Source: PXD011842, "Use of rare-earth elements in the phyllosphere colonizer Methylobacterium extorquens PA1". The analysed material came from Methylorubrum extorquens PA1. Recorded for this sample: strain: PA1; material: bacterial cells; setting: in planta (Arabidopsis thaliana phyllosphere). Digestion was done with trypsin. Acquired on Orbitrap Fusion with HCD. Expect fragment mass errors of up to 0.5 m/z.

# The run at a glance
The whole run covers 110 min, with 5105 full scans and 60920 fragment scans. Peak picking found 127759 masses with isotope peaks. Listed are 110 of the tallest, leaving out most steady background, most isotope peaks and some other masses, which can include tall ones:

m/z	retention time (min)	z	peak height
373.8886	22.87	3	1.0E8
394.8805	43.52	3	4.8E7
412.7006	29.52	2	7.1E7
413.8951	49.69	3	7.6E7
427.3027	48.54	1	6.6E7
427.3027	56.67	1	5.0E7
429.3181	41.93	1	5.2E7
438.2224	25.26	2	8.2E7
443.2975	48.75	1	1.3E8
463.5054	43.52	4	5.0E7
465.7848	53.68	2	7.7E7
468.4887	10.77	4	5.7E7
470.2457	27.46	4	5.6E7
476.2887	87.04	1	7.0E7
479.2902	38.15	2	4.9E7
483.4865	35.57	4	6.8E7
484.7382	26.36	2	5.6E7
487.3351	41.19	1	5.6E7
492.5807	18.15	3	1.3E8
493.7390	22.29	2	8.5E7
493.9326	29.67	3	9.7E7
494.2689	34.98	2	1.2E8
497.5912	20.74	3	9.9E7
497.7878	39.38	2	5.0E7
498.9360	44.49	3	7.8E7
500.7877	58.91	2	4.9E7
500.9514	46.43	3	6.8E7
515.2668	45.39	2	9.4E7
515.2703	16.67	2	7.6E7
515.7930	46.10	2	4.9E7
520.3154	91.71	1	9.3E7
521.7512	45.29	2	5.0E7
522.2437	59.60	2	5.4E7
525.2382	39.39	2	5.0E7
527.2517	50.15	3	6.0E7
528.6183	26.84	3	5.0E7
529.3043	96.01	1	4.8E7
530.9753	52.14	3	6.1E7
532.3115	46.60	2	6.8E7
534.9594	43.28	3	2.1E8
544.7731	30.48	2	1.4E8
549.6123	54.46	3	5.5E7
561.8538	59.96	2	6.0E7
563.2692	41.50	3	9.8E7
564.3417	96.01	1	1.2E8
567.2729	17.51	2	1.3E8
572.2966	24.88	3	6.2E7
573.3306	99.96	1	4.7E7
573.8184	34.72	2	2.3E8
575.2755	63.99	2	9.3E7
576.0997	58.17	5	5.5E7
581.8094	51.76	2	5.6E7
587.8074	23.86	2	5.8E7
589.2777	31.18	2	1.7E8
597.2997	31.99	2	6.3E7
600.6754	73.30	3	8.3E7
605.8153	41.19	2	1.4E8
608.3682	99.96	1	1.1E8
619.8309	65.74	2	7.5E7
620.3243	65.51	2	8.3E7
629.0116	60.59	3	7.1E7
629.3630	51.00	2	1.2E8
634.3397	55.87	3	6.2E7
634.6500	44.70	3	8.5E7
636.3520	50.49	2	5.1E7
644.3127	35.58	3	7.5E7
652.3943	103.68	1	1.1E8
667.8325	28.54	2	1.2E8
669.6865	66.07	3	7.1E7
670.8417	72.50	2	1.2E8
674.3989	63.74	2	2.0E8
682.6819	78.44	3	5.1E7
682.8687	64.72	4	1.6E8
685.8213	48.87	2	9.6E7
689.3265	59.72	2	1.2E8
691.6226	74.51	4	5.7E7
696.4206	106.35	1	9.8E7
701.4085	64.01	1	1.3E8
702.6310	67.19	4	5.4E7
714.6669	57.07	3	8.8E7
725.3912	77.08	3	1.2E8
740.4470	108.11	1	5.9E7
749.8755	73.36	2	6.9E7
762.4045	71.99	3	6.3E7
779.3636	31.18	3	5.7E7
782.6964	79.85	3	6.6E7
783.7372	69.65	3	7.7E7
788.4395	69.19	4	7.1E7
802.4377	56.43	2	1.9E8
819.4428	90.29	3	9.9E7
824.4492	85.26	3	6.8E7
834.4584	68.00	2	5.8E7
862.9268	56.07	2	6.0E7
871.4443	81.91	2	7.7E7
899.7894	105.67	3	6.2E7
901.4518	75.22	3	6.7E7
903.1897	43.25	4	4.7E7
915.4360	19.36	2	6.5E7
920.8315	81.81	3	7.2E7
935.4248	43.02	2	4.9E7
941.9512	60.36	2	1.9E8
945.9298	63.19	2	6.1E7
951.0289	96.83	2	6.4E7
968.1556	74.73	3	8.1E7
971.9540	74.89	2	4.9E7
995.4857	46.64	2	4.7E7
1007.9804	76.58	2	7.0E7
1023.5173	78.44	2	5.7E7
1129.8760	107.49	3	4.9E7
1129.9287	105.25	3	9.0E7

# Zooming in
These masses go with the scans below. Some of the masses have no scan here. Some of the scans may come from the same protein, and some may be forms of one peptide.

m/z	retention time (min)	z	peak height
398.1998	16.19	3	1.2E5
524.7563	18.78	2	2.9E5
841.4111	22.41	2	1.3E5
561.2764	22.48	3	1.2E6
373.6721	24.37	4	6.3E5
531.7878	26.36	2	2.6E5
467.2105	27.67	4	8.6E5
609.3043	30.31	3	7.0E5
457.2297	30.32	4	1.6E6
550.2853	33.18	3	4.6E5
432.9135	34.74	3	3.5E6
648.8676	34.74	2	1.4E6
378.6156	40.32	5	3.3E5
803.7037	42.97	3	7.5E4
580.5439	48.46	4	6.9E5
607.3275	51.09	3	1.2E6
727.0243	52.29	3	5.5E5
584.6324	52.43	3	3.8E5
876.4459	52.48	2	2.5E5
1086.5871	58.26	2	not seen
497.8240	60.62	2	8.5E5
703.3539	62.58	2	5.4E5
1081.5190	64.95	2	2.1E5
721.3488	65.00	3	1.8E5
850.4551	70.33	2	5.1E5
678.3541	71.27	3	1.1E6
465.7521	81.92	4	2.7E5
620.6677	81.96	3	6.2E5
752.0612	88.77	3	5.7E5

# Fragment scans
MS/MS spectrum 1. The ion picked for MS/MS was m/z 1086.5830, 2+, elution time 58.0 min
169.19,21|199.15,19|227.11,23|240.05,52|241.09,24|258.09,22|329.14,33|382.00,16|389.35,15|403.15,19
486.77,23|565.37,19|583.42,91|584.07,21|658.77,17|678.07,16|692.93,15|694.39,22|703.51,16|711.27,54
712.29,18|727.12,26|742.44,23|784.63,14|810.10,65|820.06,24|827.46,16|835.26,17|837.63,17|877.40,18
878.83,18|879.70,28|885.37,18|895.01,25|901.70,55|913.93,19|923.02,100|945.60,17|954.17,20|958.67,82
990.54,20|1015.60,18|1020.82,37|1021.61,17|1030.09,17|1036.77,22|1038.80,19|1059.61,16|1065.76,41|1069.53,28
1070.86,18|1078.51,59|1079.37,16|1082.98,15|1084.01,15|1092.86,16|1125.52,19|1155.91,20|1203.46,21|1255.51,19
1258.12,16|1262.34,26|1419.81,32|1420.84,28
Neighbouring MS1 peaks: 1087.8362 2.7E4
Putative peptide: unassigned

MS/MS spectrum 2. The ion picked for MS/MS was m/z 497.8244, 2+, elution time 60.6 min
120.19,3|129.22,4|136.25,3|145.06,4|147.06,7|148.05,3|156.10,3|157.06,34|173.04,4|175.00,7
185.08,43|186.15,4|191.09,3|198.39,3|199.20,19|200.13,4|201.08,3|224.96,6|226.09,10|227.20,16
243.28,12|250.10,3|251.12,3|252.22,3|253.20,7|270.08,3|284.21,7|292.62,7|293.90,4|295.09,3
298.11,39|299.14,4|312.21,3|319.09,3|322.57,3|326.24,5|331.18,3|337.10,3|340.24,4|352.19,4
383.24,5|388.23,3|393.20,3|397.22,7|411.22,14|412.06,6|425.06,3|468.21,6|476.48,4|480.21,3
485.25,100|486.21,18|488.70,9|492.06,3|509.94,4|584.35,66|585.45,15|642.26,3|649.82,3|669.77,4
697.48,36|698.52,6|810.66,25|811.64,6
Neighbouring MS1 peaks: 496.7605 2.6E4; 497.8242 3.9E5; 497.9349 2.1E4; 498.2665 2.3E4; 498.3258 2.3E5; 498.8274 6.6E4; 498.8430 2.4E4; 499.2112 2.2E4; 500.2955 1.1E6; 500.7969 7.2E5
Putative peptide: ALLIVPGGVR (0.99)
Protein: Helix-turn-helix domain-containing protein (KEC54_07795, A0A2N9AVI6, Methylorubrum extorquens)
Labelled peaks:
a2 157.06
y1 175.00
b2 185.08
y5++ 243.28
a3 270.08
b3 298.11
y3 331.18
a4 383.24
y4 388.23
b4-H2O 393.20
b4 411.22
y5-NH3 468.21
y5 485.25
y5 iso1 486.21
precursor-H2O++ 488.70
y6 584.35
y6 iso1 585.45
y7 697.48
y7 iso1 698.52
y8 810.66
y8 iso1 811.64

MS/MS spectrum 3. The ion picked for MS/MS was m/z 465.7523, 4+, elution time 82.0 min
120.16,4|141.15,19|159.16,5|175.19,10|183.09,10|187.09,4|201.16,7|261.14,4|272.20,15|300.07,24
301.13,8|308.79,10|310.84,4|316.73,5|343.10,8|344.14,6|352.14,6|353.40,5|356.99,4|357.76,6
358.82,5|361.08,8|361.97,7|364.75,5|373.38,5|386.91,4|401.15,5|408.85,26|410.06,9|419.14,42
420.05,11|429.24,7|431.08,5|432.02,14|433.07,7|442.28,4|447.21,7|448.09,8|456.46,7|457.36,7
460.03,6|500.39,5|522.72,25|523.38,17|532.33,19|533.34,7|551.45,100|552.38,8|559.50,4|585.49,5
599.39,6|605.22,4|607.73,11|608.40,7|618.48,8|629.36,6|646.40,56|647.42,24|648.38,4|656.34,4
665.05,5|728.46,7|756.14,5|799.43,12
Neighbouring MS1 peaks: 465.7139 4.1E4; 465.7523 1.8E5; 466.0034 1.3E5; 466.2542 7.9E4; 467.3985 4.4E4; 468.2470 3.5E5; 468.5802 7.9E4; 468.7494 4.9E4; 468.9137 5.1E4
Putative peptide: RFDLNLGDIAEVWRR (0.99)
Protein: Decarboxylating 6-phosphogluconate dehydrogenase (gnd, A0AAX3WGV5, Methylorubrum extorquens)
Labelled peaks:
immonium F 120.16
immonium W 159.16
y1 175.19
y4++ 308.79
b7++ or y6++ 408.85
b3 419.14
b3 iso1 420.05
b9++ or y8++ 522.72
b4 532.33
b4 iso1 533.34
y9++ 551.45
y10++ 607.73
b5-NH3 629.36
b5 646.40
b5 iso1 647.42
y11++ 665.05
y6-NH3 or b7-NH3 799.43

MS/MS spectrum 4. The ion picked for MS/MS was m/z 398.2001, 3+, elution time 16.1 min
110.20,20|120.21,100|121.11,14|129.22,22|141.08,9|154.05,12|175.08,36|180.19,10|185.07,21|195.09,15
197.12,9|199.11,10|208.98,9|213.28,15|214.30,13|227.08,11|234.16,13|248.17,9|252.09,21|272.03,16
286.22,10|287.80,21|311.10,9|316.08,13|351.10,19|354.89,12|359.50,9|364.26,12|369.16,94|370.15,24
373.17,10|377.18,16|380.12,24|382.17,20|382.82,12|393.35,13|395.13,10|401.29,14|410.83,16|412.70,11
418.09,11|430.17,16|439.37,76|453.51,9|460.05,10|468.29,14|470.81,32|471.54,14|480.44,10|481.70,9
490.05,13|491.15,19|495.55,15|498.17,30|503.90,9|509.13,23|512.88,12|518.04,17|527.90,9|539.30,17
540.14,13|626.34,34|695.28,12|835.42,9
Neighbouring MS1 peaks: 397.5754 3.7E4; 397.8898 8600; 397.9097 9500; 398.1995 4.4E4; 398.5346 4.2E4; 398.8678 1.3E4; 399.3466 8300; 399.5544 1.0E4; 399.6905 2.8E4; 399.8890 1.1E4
Putative peptide: (pyro)-QGFGGHKEPPR (0.99)
Protein: Decarboxylating 6-phosphogluconate dehydrogenase (gnd, A0AAX3WGV5, Methylorubrum extorquens)
Labelled peaks:
immonium F 120.21
y1 175.08
b3 316.08
y3 369.16
y3 iso1 370.15
b4 or y6-H2O++ 373.17
y6++ 382.17
y7++ 410.83
b8++ 412.70
b5 430.17
y8++ 439.37
y4 498.17
y9++ 512.88
y5 626.34
b7 695.28

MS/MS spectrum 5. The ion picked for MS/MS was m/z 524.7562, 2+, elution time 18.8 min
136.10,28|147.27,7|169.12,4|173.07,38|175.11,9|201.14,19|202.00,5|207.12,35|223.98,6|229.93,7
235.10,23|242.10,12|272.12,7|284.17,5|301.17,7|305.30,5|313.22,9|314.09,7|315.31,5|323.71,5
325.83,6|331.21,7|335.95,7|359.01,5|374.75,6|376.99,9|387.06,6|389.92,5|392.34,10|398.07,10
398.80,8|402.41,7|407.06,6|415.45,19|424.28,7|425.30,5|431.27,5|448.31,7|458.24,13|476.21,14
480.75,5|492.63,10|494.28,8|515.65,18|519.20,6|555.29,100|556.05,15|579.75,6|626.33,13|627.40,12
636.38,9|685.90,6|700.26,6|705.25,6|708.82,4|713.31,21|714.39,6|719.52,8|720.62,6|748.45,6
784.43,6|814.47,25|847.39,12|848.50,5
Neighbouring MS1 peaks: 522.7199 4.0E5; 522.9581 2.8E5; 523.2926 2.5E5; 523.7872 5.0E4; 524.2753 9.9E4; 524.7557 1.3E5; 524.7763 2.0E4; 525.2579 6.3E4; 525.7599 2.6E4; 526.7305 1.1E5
Putative peptide: AYTSAPGPER (0.99)
Protein: Amylo-alpha-1,6-glucosidase (KEC54_09320, A0AAX3WLM8, Methylorubrum extorquens)
Labelled peaks:
immonium Y 136.10
y1 175.11
a2 207.12
b2 235.10
y8-H2O++ 398.80
y4 458.24
b5-H2O 476.21
b5 494.28
precursor-H2O++ 515.65
y5 555.29
y6 626.33
y7 713.31
y7 iso1 714.39
y8 814.47

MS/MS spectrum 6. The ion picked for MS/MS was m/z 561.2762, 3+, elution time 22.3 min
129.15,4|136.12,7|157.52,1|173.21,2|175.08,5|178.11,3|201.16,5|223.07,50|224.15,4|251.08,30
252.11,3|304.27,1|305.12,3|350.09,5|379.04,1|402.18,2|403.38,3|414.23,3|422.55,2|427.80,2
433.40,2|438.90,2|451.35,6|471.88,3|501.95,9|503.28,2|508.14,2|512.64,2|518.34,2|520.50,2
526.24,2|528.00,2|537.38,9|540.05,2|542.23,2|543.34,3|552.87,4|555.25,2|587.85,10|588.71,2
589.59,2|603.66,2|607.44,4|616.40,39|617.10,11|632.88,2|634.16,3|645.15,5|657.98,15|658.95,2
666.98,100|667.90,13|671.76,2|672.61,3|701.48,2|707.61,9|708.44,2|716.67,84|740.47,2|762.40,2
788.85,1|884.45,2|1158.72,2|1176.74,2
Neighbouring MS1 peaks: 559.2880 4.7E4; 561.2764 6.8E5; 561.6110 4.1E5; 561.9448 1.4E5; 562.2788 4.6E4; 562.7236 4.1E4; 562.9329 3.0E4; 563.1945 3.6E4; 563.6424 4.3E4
Putative peptide: SYVTGTATGSPEEARR (0.99)
Protein: Outer membrane protein assembly factor BamA (bamA, A0A2N9ASX0, Methylorubrum extorquens)
Labelled peaks:
immonium Y 136.12
y1 175.08
a2 223.07
b2 251.08
b3 350.09
y9++ 501.95
y10++ 537.38
y11++ 587.85
y12-H2O++ 607.44
y12++ 616.40
y13-H2O++ 657.98
y13++ 666.98
y14-H2O++ 707.61
y14++ 716.67
y6-NH3 740.47

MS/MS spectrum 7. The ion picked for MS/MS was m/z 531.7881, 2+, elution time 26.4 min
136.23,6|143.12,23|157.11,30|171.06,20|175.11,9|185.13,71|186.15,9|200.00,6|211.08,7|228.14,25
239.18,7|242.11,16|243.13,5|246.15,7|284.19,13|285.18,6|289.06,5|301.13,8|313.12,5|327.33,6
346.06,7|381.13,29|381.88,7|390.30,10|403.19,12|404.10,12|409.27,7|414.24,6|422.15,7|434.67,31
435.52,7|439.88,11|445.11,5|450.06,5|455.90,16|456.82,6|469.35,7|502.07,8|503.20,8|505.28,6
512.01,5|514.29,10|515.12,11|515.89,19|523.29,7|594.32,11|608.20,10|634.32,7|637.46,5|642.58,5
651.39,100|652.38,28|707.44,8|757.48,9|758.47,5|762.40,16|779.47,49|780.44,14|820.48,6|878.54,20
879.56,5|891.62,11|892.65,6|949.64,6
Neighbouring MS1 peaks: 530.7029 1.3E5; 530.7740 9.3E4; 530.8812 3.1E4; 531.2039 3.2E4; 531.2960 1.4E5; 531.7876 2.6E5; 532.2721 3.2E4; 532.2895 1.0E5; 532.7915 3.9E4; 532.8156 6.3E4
Putative peptide: LAVQGGQYAR (0.99)
Protein: Outer membrane protein assembly factor BamA (bamA, A0A2N9ASX0, Methylorubrum extorquens)
Labelled peaks:
immonium Y 136.23
a2 or y1-H2O 157.11
y1 175.11
b2 185.13
y2-H2O 228.14
y2 246.15
b3 284.19
y7++ 390.30
y3 409.27
y8++ 439.88
b5 469.35
y5 594.32
y6-NH3 634.32
b7-NH3 637.46
y6 651.39
y6 iso1 652.38
y7-NH3 762.40
y7 779.47
y7 iso1 780.44
y8 878.54
y8 iso1 879.56
y9 949.64

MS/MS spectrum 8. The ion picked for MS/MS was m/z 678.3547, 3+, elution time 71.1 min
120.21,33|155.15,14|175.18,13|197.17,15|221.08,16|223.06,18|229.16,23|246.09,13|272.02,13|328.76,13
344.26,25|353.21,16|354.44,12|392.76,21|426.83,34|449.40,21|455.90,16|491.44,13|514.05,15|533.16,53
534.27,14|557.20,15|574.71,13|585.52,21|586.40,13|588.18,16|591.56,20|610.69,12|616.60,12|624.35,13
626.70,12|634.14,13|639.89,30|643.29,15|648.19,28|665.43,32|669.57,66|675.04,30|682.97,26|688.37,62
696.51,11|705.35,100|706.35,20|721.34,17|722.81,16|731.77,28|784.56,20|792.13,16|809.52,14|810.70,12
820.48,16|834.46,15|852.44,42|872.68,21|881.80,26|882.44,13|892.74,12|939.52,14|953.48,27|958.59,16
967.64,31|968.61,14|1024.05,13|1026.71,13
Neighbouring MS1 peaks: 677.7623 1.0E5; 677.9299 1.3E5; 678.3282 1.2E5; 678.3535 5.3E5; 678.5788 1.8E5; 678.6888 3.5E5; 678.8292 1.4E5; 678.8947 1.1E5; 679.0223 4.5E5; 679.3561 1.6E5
Putative peptide: VGDPVRPVFLTFGDGTEAR (0.99)
Protein: Putative ubiquinone biosynthesis hydroxylase/monooxygenase (TK0001_3840, A0A2N9AT22, Methylorubrum extorquens)
Labelled peaks:
immonium F 120.21
y1 175.18
y2-NH3 229.16
y2 246.09
y7++ 353.21
y8++ 426.83
y5 533.16
y5 iso1 534.27
b11++ 591.56
b6 624.35
y7-NH3 688.37
y7 705.35
y7 iso1 706.35
b7 721.34
b8 820.48
y8 852.44
y16++ 881.80
y9 953.48
y18++ or b9 967.64

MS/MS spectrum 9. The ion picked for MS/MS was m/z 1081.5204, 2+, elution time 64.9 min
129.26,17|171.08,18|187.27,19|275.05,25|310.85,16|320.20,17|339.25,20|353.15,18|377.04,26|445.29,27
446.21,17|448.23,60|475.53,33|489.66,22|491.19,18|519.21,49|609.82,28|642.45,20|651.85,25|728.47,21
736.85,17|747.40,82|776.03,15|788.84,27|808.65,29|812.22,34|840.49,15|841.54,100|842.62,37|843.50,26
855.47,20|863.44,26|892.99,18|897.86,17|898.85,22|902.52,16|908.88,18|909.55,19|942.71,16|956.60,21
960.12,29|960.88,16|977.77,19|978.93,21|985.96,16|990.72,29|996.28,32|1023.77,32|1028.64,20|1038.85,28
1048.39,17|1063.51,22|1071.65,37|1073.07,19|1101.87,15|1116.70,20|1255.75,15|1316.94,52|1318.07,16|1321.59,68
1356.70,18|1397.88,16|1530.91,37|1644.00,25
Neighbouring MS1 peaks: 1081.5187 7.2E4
Putative peptide: (pyro)-QAHGAALDVTVC(cam)DPGLEAGAAR (0.99)
Protein: a variant or close relative of Putative ubiquinone biosynthesis hydroxylase/monooxygenase (TK0001_3840, A0A2N9AT22, Methylorubrum extorquens)
Labelled peaks:
b3 320.20
b4 377.04
y5 445.29
b5 448.23
a6 491.19
b6 519.21
b8 747.40
y9 841.54
y9 iso1 842.62
y10 956.60
y20++ 990.72
b11-H2O 1028.64
y11 1116.70
y13 1316.94
y13 iso1 1318.07
b13 1321.59
y15 1530.91
y16 1644.00

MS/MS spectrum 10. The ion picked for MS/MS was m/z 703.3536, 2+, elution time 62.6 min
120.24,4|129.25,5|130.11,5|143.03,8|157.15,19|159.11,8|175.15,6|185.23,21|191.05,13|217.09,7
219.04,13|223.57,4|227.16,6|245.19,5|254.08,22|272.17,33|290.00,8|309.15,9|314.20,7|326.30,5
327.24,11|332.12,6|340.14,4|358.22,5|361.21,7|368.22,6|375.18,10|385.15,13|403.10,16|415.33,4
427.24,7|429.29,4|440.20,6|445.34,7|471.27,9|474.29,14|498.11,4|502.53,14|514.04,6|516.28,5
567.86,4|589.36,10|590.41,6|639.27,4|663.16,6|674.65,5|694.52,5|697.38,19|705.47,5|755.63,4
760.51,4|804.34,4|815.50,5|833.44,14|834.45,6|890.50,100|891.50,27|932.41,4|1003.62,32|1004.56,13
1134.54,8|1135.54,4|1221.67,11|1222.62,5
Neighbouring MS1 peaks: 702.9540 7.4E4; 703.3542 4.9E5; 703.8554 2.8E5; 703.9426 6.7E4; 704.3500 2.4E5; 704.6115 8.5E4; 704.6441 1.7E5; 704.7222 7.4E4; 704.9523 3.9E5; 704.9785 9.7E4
Putative peptide: LASMLGEDDLSVR (0.99)
Protein: Amylo-alpha-1,6-glucosidase (KEC54_09320, A0AAX3WLM8, Methylorubrum extorquens)
Labelled peaks:
a2 or y1-H2O 157.15
y1 175.15
b2 185.23
b3-H2O 254.08
b3 272.17
y3 361.21
a4 375.18
b4-H2O 385.15
b4 403.10
y4 474.29
y9++ 502.53
b5 516.28
y10++ 567.86
y5 589.36
precursor-H2O++ 694.52
y7-H2O 815.50
y7 833.44
y7 iso1 834.45
y8 890.50
y8 iso1 891.50
b9 932.41
y9 1003.62
y9 iso1 1004.56
y10 1134.54
y10 iso1 1135.54
y11 1221.67
y11 iso1 1222.62

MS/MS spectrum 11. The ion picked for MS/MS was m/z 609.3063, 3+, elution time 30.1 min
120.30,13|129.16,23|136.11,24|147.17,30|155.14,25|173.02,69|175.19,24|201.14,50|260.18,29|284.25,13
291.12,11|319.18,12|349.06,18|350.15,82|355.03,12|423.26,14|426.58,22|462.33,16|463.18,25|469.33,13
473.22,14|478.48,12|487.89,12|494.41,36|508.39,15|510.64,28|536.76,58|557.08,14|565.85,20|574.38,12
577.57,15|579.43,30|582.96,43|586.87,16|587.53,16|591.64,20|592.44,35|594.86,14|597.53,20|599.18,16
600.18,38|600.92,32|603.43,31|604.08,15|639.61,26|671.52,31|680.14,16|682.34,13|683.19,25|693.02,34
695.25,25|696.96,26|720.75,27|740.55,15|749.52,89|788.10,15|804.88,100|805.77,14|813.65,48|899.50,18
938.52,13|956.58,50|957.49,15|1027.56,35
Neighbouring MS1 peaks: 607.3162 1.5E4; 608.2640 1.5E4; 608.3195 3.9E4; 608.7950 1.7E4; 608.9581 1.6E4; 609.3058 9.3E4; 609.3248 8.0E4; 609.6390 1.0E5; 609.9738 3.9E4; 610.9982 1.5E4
Putative peptide: AEQGYIHAGPSGAGHFVK (0.99)
Protein: Decarboxylating 6-phosphogluconate dehydrogenase (gnd, A0AAX3WGV5, Methylorubrum extorquens)
Labelled peaks:
immonium F 120.30
y1-H2O 129.16
immonium Y 136.11
y1 147.17
a2 173.02
b2 201.14
y12++ 582.96
y5 587.53
precursor-H2O+++ 603.43
y13++ 639.61
y15++ 749.52
y16++ 813.65
y9 899.50
y10 956.58
y10 iso1 957.49
y11 1027.56

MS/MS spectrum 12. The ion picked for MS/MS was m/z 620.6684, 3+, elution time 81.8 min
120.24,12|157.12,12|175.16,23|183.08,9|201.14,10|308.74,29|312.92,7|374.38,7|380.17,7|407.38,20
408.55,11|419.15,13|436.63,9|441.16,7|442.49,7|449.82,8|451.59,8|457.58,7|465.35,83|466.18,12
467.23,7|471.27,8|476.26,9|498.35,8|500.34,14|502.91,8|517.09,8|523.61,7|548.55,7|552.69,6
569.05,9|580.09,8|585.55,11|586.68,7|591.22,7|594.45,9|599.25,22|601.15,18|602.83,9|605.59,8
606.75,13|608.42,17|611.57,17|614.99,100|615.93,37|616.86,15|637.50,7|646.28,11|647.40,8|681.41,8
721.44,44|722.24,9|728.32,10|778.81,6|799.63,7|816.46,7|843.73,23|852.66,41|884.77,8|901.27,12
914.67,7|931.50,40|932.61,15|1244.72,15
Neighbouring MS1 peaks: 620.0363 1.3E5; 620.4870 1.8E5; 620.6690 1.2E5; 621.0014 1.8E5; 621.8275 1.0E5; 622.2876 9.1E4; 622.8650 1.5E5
The same neutral mass as scan 3, at another charge and at about the same time. Shared peaks include scan 3's b3, b5, y1 and y4++.
Putative peptide: RFDLNLGDIAEVWRR (0.99)
Protein: Decarboxylating 6-phosphogluconate dehydrogenase (gnd, A0AAX3WGV5, Methylorubrum extorquens)
Labelled peaks:
immonium F 120.24
y1-H2O 157.12
y1 175.16
y4++ 308.74
b6++ 380.17
b3 419.15
y7++ 465.35
y3-NH3 500.34
y14+++ 569.05
precursor-H2O+++ 614.99
b5 646.28
y12++ 721.44
y13++ 778.81
b14++ or y14-H2O++ 843.73
y14++ 852.66
b8 931.50
b8 iso1 932.61
b11 1244.72

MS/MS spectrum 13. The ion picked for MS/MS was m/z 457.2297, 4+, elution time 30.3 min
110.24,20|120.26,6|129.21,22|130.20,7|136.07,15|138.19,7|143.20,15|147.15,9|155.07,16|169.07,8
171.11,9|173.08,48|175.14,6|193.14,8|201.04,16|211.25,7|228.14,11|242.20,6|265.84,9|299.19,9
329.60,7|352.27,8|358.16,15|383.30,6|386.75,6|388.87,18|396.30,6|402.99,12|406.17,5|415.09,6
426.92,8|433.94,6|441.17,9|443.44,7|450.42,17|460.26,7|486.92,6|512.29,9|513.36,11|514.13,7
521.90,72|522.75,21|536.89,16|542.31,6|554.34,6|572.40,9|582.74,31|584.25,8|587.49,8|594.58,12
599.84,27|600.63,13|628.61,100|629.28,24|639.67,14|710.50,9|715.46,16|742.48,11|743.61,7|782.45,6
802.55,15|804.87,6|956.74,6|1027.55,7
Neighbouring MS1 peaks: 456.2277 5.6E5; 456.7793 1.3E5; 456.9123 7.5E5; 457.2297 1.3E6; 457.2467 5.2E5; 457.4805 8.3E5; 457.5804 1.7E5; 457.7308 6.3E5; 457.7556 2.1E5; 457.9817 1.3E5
Same neutral mass as scan 11, at another charge and at about the same time. Shared peaks include that scan's b2, y1, y5, y10, y11, y12++ and y13++.
Putative peptide: AEQGYIHAGPSGAGHFVK (0.99)
Protein: Decarboxylating 6-phosphogluconate dehydrogenase (gnd, A0AAX3WGV5, Methylorubrum extorquens)
Labelled peaks:
immonium H 110.24
immonium F 120.26
y1-H2O 129.21
immonium Y 136.07
y1 147.15
a2 173.08
b2 201.04
y2-H2O 228.14
y4++ 265.84
y7++ or a4 358.16
y9++ 450.42
y4-H2O 512.29
b16-H2O+++ 521.90
y12++ 582.74
y5 587.49
y13++ 639.67
y7 715.46
y8 802.55
y10 956.74
y11 1027.55

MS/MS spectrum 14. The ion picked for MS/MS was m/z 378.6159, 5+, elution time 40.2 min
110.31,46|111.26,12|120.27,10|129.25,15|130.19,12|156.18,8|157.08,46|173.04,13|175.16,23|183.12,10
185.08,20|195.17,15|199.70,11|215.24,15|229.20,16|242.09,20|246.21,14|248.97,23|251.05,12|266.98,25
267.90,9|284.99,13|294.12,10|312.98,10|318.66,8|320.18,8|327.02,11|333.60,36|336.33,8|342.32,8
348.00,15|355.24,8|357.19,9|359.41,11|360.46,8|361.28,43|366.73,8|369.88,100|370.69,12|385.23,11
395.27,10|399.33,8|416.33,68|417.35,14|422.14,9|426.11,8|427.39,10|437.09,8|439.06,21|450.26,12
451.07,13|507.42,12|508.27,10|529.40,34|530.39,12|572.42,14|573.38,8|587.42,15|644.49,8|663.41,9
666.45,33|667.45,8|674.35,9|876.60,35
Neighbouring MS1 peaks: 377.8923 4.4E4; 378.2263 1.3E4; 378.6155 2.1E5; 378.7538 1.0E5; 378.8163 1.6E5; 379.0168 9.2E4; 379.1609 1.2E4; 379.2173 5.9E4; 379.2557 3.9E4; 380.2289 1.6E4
Putative peptide: IALEHGPSAHPLHLGLAR (0.99)
Protein: Putative ubiquinone biosynthesis hydroxylase/monooxygenase (TK0001_3840, A0A2N9AT22, Methylorubrum extorquens)
Labelled peaks:
immonium H 110.31
y1-H2O or a2 157.08
y1 175.16
b2 185.08
y2-NH3 229.20
y2 246.21
y3 359.41
y4-NH3 or a4 399.33
y4 416.33
y4 iso1 417.35
b4 427.39
b9++ or y8++ 439.06
b10++ or y9++ 507.42
y5 529.40
y5 iso1 530.39
y13++ 663.41
y6 666.45
y6 iso1 667.45
y8 876.60

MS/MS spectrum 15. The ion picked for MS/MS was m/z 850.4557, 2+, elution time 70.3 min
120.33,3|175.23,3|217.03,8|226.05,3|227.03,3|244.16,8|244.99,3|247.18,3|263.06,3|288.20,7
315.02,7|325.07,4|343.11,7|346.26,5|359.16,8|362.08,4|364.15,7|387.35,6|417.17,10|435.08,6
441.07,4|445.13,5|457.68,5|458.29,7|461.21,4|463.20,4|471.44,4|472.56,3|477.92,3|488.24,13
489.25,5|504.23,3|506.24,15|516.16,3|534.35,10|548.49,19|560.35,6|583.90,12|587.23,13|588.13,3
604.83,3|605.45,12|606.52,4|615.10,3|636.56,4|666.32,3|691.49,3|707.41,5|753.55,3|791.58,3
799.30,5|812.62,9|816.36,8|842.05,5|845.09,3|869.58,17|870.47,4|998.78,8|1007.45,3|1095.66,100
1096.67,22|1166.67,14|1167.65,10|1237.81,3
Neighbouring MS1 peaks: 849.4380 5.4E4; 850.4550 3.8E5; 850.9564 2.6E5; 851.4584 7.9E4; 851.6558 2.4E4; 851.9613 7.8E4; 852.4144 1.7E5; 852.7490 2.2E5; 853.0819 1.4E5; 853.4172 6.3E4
Putative peptide: VFDTAAPEGPASGLVLR (0.99)
Protein: Glycosyl transferase family 2 (TK0001_4407, A0A2N9AUK9, Methylorubrum extorquens)
Labelled peaks:
immonium F 120.33
y1 175.23
b2 247.18
y2 288.20
b3 362.08
y3 387.35
b4-H2O 445.13
b4 463.20
a5 506.24
b5-H2O 516.16
b5 534.35
y11++ 548.49
y12++ 583.90
b6-H2O 587.23
b6-H2O iso1 588.13
b6 605.45
b6 iso1 606.52
y8 812.62
y9 869.58
y10 998.78
y11 1095.66
y11 iso1 1096.67
y12 1166.67
y12 iso1 1167.65
y13 1237.81

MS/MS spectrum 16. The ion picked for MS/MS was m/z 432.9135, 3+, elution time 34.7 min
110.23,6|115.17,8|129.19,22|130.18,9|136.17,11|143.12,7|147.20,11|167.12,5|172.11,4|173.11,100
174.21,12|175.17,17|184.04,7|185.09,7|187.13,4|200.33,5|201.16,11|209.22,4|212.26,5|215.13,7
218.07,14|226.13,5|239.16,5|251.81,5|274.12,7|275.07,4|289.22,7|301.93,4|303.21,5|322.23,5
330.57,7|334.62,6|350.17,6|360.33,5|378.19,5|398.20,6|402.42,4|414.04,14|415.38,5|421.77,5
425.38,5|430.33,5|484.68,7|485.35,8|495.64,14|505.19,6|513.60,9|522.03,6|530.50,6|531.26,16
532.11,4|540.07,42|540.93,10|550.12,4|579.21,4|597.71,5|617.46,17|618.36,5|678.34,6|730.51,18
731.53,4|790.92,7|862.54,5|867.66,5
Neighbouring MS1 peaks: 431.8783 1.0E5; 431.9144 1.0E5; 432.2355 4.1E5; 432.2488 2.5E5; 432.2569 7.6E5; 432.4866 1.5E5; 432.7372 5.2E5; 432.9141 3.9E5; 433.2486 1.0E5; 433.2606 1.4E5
Putative peptide: SLQTHLSQLAAK (0.99)
Protein: DUF465 domain-containing protein (BK022_16775, A0A1S1P3E3, Methylorubrum extorquens)
Labelled peaks:
y1-H2O 129.19
y1 147.20
a2 173.11
b2 201.16
y2 218.07
y3 289.22
b4 430.33
y5 530.50
b10-H2O++ 531.26
b10++ or y10-H2O++ 540.07
y6 617.46
y6 iso1 618.36
y7 730.51
y7 iso1 731.53

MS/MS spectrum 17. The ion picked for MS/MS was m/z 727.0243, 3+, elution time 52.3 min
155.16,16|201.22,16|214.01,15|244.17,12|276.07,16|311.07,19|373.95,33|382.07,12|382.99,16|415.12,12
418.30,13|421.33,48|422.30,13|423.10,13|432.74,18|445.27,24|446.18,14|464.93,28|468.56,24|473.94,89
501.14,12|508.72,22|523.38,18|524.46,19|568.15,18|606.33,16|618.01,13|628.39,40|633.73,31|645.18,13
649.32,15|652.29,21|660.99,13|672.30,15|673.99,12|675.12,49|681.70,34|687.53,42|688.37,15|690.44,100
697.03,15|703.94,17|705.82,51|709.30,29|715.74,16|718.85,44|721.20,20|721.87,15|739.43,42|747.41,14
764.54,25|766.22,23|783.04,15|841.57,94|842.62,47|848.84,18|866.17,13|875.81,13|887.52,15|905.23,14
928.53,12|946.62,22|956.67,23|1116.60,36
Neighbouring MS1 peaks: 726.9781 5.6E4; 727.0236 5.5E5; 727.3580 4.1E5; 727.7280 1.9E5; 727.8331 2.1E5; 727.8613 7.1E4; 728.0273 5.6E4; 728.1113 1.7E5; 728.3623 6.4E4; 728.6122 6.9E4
Against scan 9, the neutral mass is about 17.02 Da heavier. Recurring here: that scan's y5, y9, y10 and y11. Moved by the same mass: that scan's b8 to 764.54.
Putative peptide: QAHGAALDVTVC(cam)DPGLEAGAAR (0.90)
Protein: a variant or close relative of Putative ubiquinone biosynthesis hydroxylase/monooxygenase (TK0001_3840, A0A2N9AT22, Methylorubrum extorquens)
Labelled peaks:
b8++ 382.99
y9++ 421.33
y5 445.27
b11-H2O++ 523.38
b7 649.32
y20+++ or b13-H2O++ 660.99
y7 687.53
y7 iso1 688.37
precursor-H2O+++ 721.20
b8 764.54
y15++ 766.22
y9 841.57
y9 iso1 842.62
b10-H2O 946.62
y10 956.67
y11 1116.60

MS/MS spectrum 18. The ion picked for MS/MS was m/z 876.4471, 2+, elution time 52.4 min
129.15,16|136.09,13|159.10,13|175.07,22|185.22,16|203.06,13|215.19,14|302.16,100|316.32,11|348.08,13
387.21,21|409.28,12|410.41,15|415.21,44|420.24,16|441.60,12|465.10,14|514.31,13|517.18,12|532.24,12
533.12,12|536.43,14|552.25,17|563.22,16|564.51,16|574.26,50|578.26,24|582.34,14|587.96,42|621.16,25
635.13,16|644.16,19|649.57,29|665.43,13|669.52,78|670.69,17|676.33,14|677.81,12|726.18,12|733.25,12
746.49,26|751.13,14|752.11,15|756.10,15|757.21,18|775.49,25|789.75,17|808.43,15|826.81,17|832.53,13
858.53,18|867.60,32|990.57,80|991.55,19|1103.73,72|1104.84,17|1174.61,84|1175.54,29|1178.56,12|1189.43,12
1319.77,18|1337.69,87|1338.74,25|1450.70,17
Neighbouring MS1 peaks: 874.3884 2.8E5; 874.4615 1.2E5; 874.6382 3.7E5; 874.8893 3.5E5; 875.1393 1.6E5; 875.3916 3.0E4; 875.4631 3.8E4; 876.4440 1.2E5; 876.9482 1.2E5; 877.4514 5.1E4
Putative peptide: SDVIYAIDEGDKTGIR (0.99)
Protein: Outer membrane protein assembly factor BamA (bamA, A0A2N9ASX0, Methylorubrum extorquens)
Labelled peaks:
immonium Y 136.09
y1 or a2 175.07
b2-H2O 185.22
b2 203.06
b3 302.16
a4 387.21
b4 415.21
y10++ 552.25
y5 574.26
b5 578.26
y11++ 587.96
b6 649.57
y12++ 669.52
y13++ 726.18
y7 746.49
y14++ 775.49
y8-NH3 858.53
precursor-H2O++ 867.60
y9 990.57
y9 iso1 991.55
y10 1103.73
y10 iso1 1104.84
y11 1174.61
y11 iso1 1175.54
b11 1178.56
y12-H2O 1319.77
y12 1337.69
y12 iso1 1338.74
y13 1450.70

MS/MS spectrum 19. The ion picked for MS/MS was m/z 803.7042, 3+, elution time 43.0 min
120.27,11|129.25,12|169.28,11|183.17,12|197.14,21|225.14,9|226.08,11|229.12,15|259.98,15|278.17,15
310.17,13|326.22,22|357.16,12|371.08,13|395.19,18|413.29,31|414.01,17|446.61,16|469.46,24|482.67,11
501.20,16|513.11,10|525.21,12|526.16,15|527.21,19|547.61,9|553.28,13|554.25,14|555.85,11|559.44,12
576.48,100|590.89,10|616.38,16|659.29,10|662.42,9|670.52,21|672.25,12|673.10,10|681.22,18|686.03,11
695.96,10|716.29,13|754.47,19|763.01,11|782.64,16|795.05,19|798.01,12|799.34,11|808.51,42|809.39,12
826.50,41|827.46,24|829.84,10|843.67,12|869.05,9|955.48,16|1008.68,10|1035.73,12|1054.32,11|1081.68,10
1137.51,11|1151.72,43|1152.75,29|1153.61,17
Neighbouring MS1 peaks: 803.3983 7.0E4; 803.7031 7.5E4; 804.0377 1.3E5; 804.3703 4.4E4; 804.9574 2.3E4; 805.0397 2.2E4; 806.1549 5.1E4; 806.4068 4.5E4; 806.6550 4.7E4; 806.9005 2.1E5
Putative peptide: MQSSGNSAGVEPIPVEPAC(cam)AHDR (0.90)
Protein: Helix-turn-helix domain-containing protein (KEC54_07795, A0A2N9AVI6, Methylorubrum extorquens)
Labelled peaks:
y7++ 414.01
y10++ 576.48
precursor-H2O+++ 798.01
y7-H2O 808.51
y7-H2O iso1 809.39
y7 826.50
y7 iso1 827.46
y8 955.48
y10 1151.72
y10 iso1 1152.75

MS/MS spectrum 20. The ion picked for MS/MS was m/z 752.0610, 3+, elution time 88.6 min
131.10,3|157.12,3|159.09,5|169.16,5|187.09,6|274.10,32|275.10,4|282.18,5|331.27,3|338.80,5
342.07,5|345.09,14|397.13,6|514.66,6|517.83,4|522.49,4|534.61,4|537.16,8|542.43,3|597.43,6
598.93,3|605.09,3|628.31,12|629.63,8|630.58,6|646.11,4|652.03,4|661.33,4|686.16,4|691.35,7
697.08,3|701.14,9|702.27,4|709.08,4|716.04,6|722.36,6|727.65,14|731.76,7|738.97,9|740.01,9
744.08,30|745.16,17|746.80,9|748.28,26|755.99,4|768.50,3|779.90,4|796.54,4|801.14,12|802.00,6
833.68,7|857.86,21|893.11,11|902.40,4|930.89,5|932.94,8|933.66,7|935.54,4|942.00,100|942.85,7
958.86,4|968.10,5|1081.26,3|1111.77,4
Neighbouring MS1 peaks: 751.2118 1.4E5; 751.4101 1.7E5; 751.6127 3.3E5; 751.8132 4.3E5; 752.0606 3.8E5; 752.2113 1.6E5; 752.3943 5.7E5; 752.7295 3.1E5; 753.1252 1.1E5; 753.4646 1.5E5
Putative peptide: SADVPALLGGDAAETLAEIERR (0.99)
Protein: Putative ubiquinone biosynthesis hydroxylase/monooxygenase (TK0001_3840, A0A2N9AT22, Methylorubrum extorquens)
Labelled peaks:
a2 131.10
b2 159.09
b3 274.10
y2 331.27
a4 345.09
y18+++ 628.31
y11++ 629.63
y13++ 716.04
y14++ 744.08
y15++ 801.14
y16++ 857.86
y17++ 893.11
y18++ 942.00

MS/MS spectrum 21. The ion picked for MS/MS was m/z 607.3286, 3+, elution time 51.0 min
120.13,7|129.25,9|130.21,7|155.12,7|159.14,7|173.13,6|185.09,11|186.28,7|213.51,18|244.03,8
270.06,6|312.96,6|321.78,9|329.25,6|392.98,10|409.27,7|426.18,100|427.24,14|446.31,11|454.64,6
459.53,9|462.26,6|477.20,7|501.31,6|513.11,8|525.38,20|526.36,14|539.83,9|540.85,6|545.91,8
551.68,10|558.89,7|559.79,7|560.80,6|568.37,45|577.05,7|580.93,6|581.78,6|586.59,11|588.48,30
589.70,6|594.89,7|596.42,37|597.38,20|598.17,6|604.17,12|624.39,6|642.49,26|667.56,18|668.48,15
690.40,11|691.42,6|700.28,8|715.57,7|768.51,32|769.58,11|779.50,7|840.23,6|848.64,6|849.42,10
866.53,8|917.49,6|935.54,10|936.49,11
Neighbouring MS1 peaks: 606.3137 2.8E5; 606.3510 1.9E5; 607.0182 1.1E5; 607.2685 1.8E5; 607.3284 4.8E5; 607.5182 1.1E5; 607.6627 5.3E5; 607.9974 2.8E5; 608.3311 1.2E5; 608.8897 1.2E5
Putative peptide: ETGVHLAASSVTAAVPGPR (0.99)
Protein: Putative ubiquinone biosynthesis hydroxylase/monooxygenase (TK0001_3840, A0A2N9AT22, Methylorubrum extorquens)
Labelled peaks:
y3 329.25
y4-NH3 409.27
y4 426.18
y4 iso1 427.24
b10++ 477.20
y5 525.38
b12-H2O++ 568.37
y6 596.42
y7 667.56
b7-H2O 690.40
b7-H2O iso1 691.42
y8 768.51
y8 iso1 769.58
b8 779.50
b9 866.53
b10-H2O 935.54

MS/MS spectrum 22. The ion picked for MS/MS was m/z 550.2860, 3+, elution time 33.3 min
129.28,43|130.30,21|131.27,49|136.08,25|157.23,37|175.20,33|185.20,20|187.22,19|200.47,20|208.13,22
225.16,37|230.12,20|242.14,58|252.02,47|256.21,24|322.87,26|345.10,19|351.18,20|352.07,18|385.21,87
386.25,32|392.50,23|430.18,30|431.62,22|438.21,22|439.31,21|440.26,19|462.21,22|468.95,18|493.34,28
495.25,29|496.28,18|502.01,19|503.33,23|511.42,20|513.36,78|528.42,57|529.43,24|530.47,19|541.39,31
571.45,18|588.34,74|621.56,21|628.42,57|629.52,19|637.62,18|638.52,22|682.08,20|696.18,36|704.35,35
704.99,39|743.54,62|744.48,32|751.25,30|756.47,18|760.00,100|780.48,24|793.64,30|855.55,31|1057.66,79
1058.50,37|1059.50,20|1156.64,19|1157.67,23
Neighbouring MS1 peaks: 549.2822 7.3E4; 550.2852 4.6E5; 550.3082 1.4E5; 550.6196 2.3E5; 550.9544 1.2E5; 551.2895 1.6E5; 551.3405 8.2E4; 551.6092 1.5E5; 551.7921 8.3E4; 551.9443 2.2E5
Putative peptide: LQGGHVSNLDDQPLR (0.99)
Protein: Outer membrane protein assembly factor BamA (bamA, A0A2N9ASX0, Methylorubrum extorquens)
Labelled peaks:
y1-H2O 157.23
y1 175.20
b2 242.14
y3 385.21
y3 iso1 386.25
b5 493.34
b10++ 511.42
y4 513.36
y5 628.42
y5 iso1 629.52
y11-H2O++ 638.52
y13++ 704.35
y6 743.54
y6 iso1 744.48
b8 793.64
y9 1057.66
y9 iso1 1058.50
y10 1156.64

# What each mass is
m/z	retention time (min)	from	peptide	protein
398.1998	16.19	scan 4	(pyro)-QGFGGHKEPPR	gnd
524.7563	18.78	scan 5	AYTSAPGPER	Amylo-alpha-1,6-glucosidase (A0AAX3WLM8)
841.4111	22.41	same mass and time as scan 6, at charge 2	SYVTGTATGSPEEARR	bamA
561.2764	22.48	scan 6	SYVTGTATGSPEEARR	bamA
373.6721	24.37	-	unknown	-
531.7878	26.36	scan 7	LAVQGGQYAR	bamA
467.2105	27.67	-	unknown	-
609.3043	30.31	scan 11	AEQGYIHAGPSGAGHFVK	gnd
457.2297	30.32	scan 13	AEQGYIHAGPSGAGHFVK	gnd
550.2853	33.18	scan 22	LQGGHVSNLDDQPLR	bamA
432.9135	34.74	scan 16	SLQTHLSQLAAK	DUF465 domain-containing protein (A0A1S1P3E3)
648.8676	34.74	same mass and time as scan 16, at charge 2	SLQTHLSQLAAK	DUF465 domain-containing protein (A0A1S1P3E3)
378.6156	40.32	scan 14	IALEHGPSAHPLHLGLAR	Putative ubiquinone biosynthesis hydroxylase/monooxygenase (A0A2N9AT22)
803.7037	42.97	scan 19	MQSSGNSAGVEPIPVEPAC(cam)AHDR	Helix-turn-helix domain-containing protein (A0A2N9AVI6)
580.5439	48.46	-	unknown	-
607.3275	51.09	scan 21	ETGVHLAASSVTAAVPGPR	Putative ubiquinone biosynthesis hydroxylase/monooxygenase (A0A2N9AT22)
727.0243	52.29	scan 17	QAHGAALDVTVC(cam)DPGLEAGAAR	a variant or close relative of Putative ubiquinone biosynthesis hydroxylase/monooxygenase (A0A2N9AT22)
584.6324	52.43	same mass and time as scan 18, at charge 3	SDVIYAIDEGDKTGIR	bamA
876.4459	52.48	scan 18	SDVIYAIDEGDKTGIR	bamA
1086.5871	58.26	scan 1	unknown	-
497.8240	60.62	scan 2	ALLIVPGGVR	Helix-turn-helix domain-containing protein (A0A2N9AVI6)
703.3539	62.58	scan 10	LASMLGEDDLSVR	Amylo-alpha-1,6-glucosidase (A0AAX3WLM8)
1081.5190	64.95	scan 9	(pyro)-QAHGAALDVTVC(cam)DPGLEAGAAR	a variant or close relative of Putative ubiquinone biosynthesis hydroxylase/monooxygenase (A0A2N9AT22)
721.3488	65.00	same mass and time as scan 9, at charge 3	(pyro)-QAHGAALDVTVC(cam)DPGLEAGAAR	a variant or close relative of Putative ubiquinone biosynthesis hydroxylase/monooxygenase (A0A2N9AT22)
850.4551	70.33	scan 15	VFDTAAPEGPASGLVLR	Glycosyl transferase family 2 (A0A2N9AUK9)
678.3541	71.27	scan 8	VGDPVRPVFLTFGDGTEAR	Putative ubiquinone biosynthesis hydroxylase/monooxygenase (A0A2N9AT22)
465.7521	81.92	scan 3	RFDLNLGDIAEVWRR	gnd
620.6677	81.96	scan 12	RFDLNLGDIAEVWRR	gnd
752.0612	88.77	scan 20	SADVPALLGGDAAETLAEIERR	Putative ubiquinone biosynthesis hydroxylase/monooxygenase (A0A2N9AT22)

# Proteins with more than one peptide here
- Scans 2 and 19: 2 peptides of Helix-turn-helix domain-containing protein (KEC54_07795, A0A2N9AVI6, Methylorubrum extorquens). These scans cover residues 1-23 and 228-237 of its 250 residues.
- Scans 3, 4, 11, 12 and 13: 3 peptides of Decarboxylating 6-phosphogluconate dehydrogenase (gnd, A0AAX3WGV5, Methylorubrum extorquens). These scans cover residues 172-189, 223-237 and 315-325 of its 330 residues.
- Scans 5 and 10: 2 peptides of Amylo-alpha-1,6-glucosidase (KEC54_09320, A0AAX3WLM8, Methylorubrum extorquens). These scans cover residues 254-263 and 527-539 of its 778 residues.
- Scans 6, 7, 18 and 22: 4 peptides of Outer membrane protein assembly factor BamA (bamA, A0A2N9ASX0, Methylorubrum extorquens). These scans cover residues 63-78, 174-189, 471-480 and 674-688 of its 864 residues.
- Scans 8, 9, 14, 17, 20 and 21: 5 peptides of Putative ubiquinone biosynthesis hydroxylase/monooxygenase (TK0001_3840, A0A2N9AT22, Methylorubrum extorquens) or of its close relatives.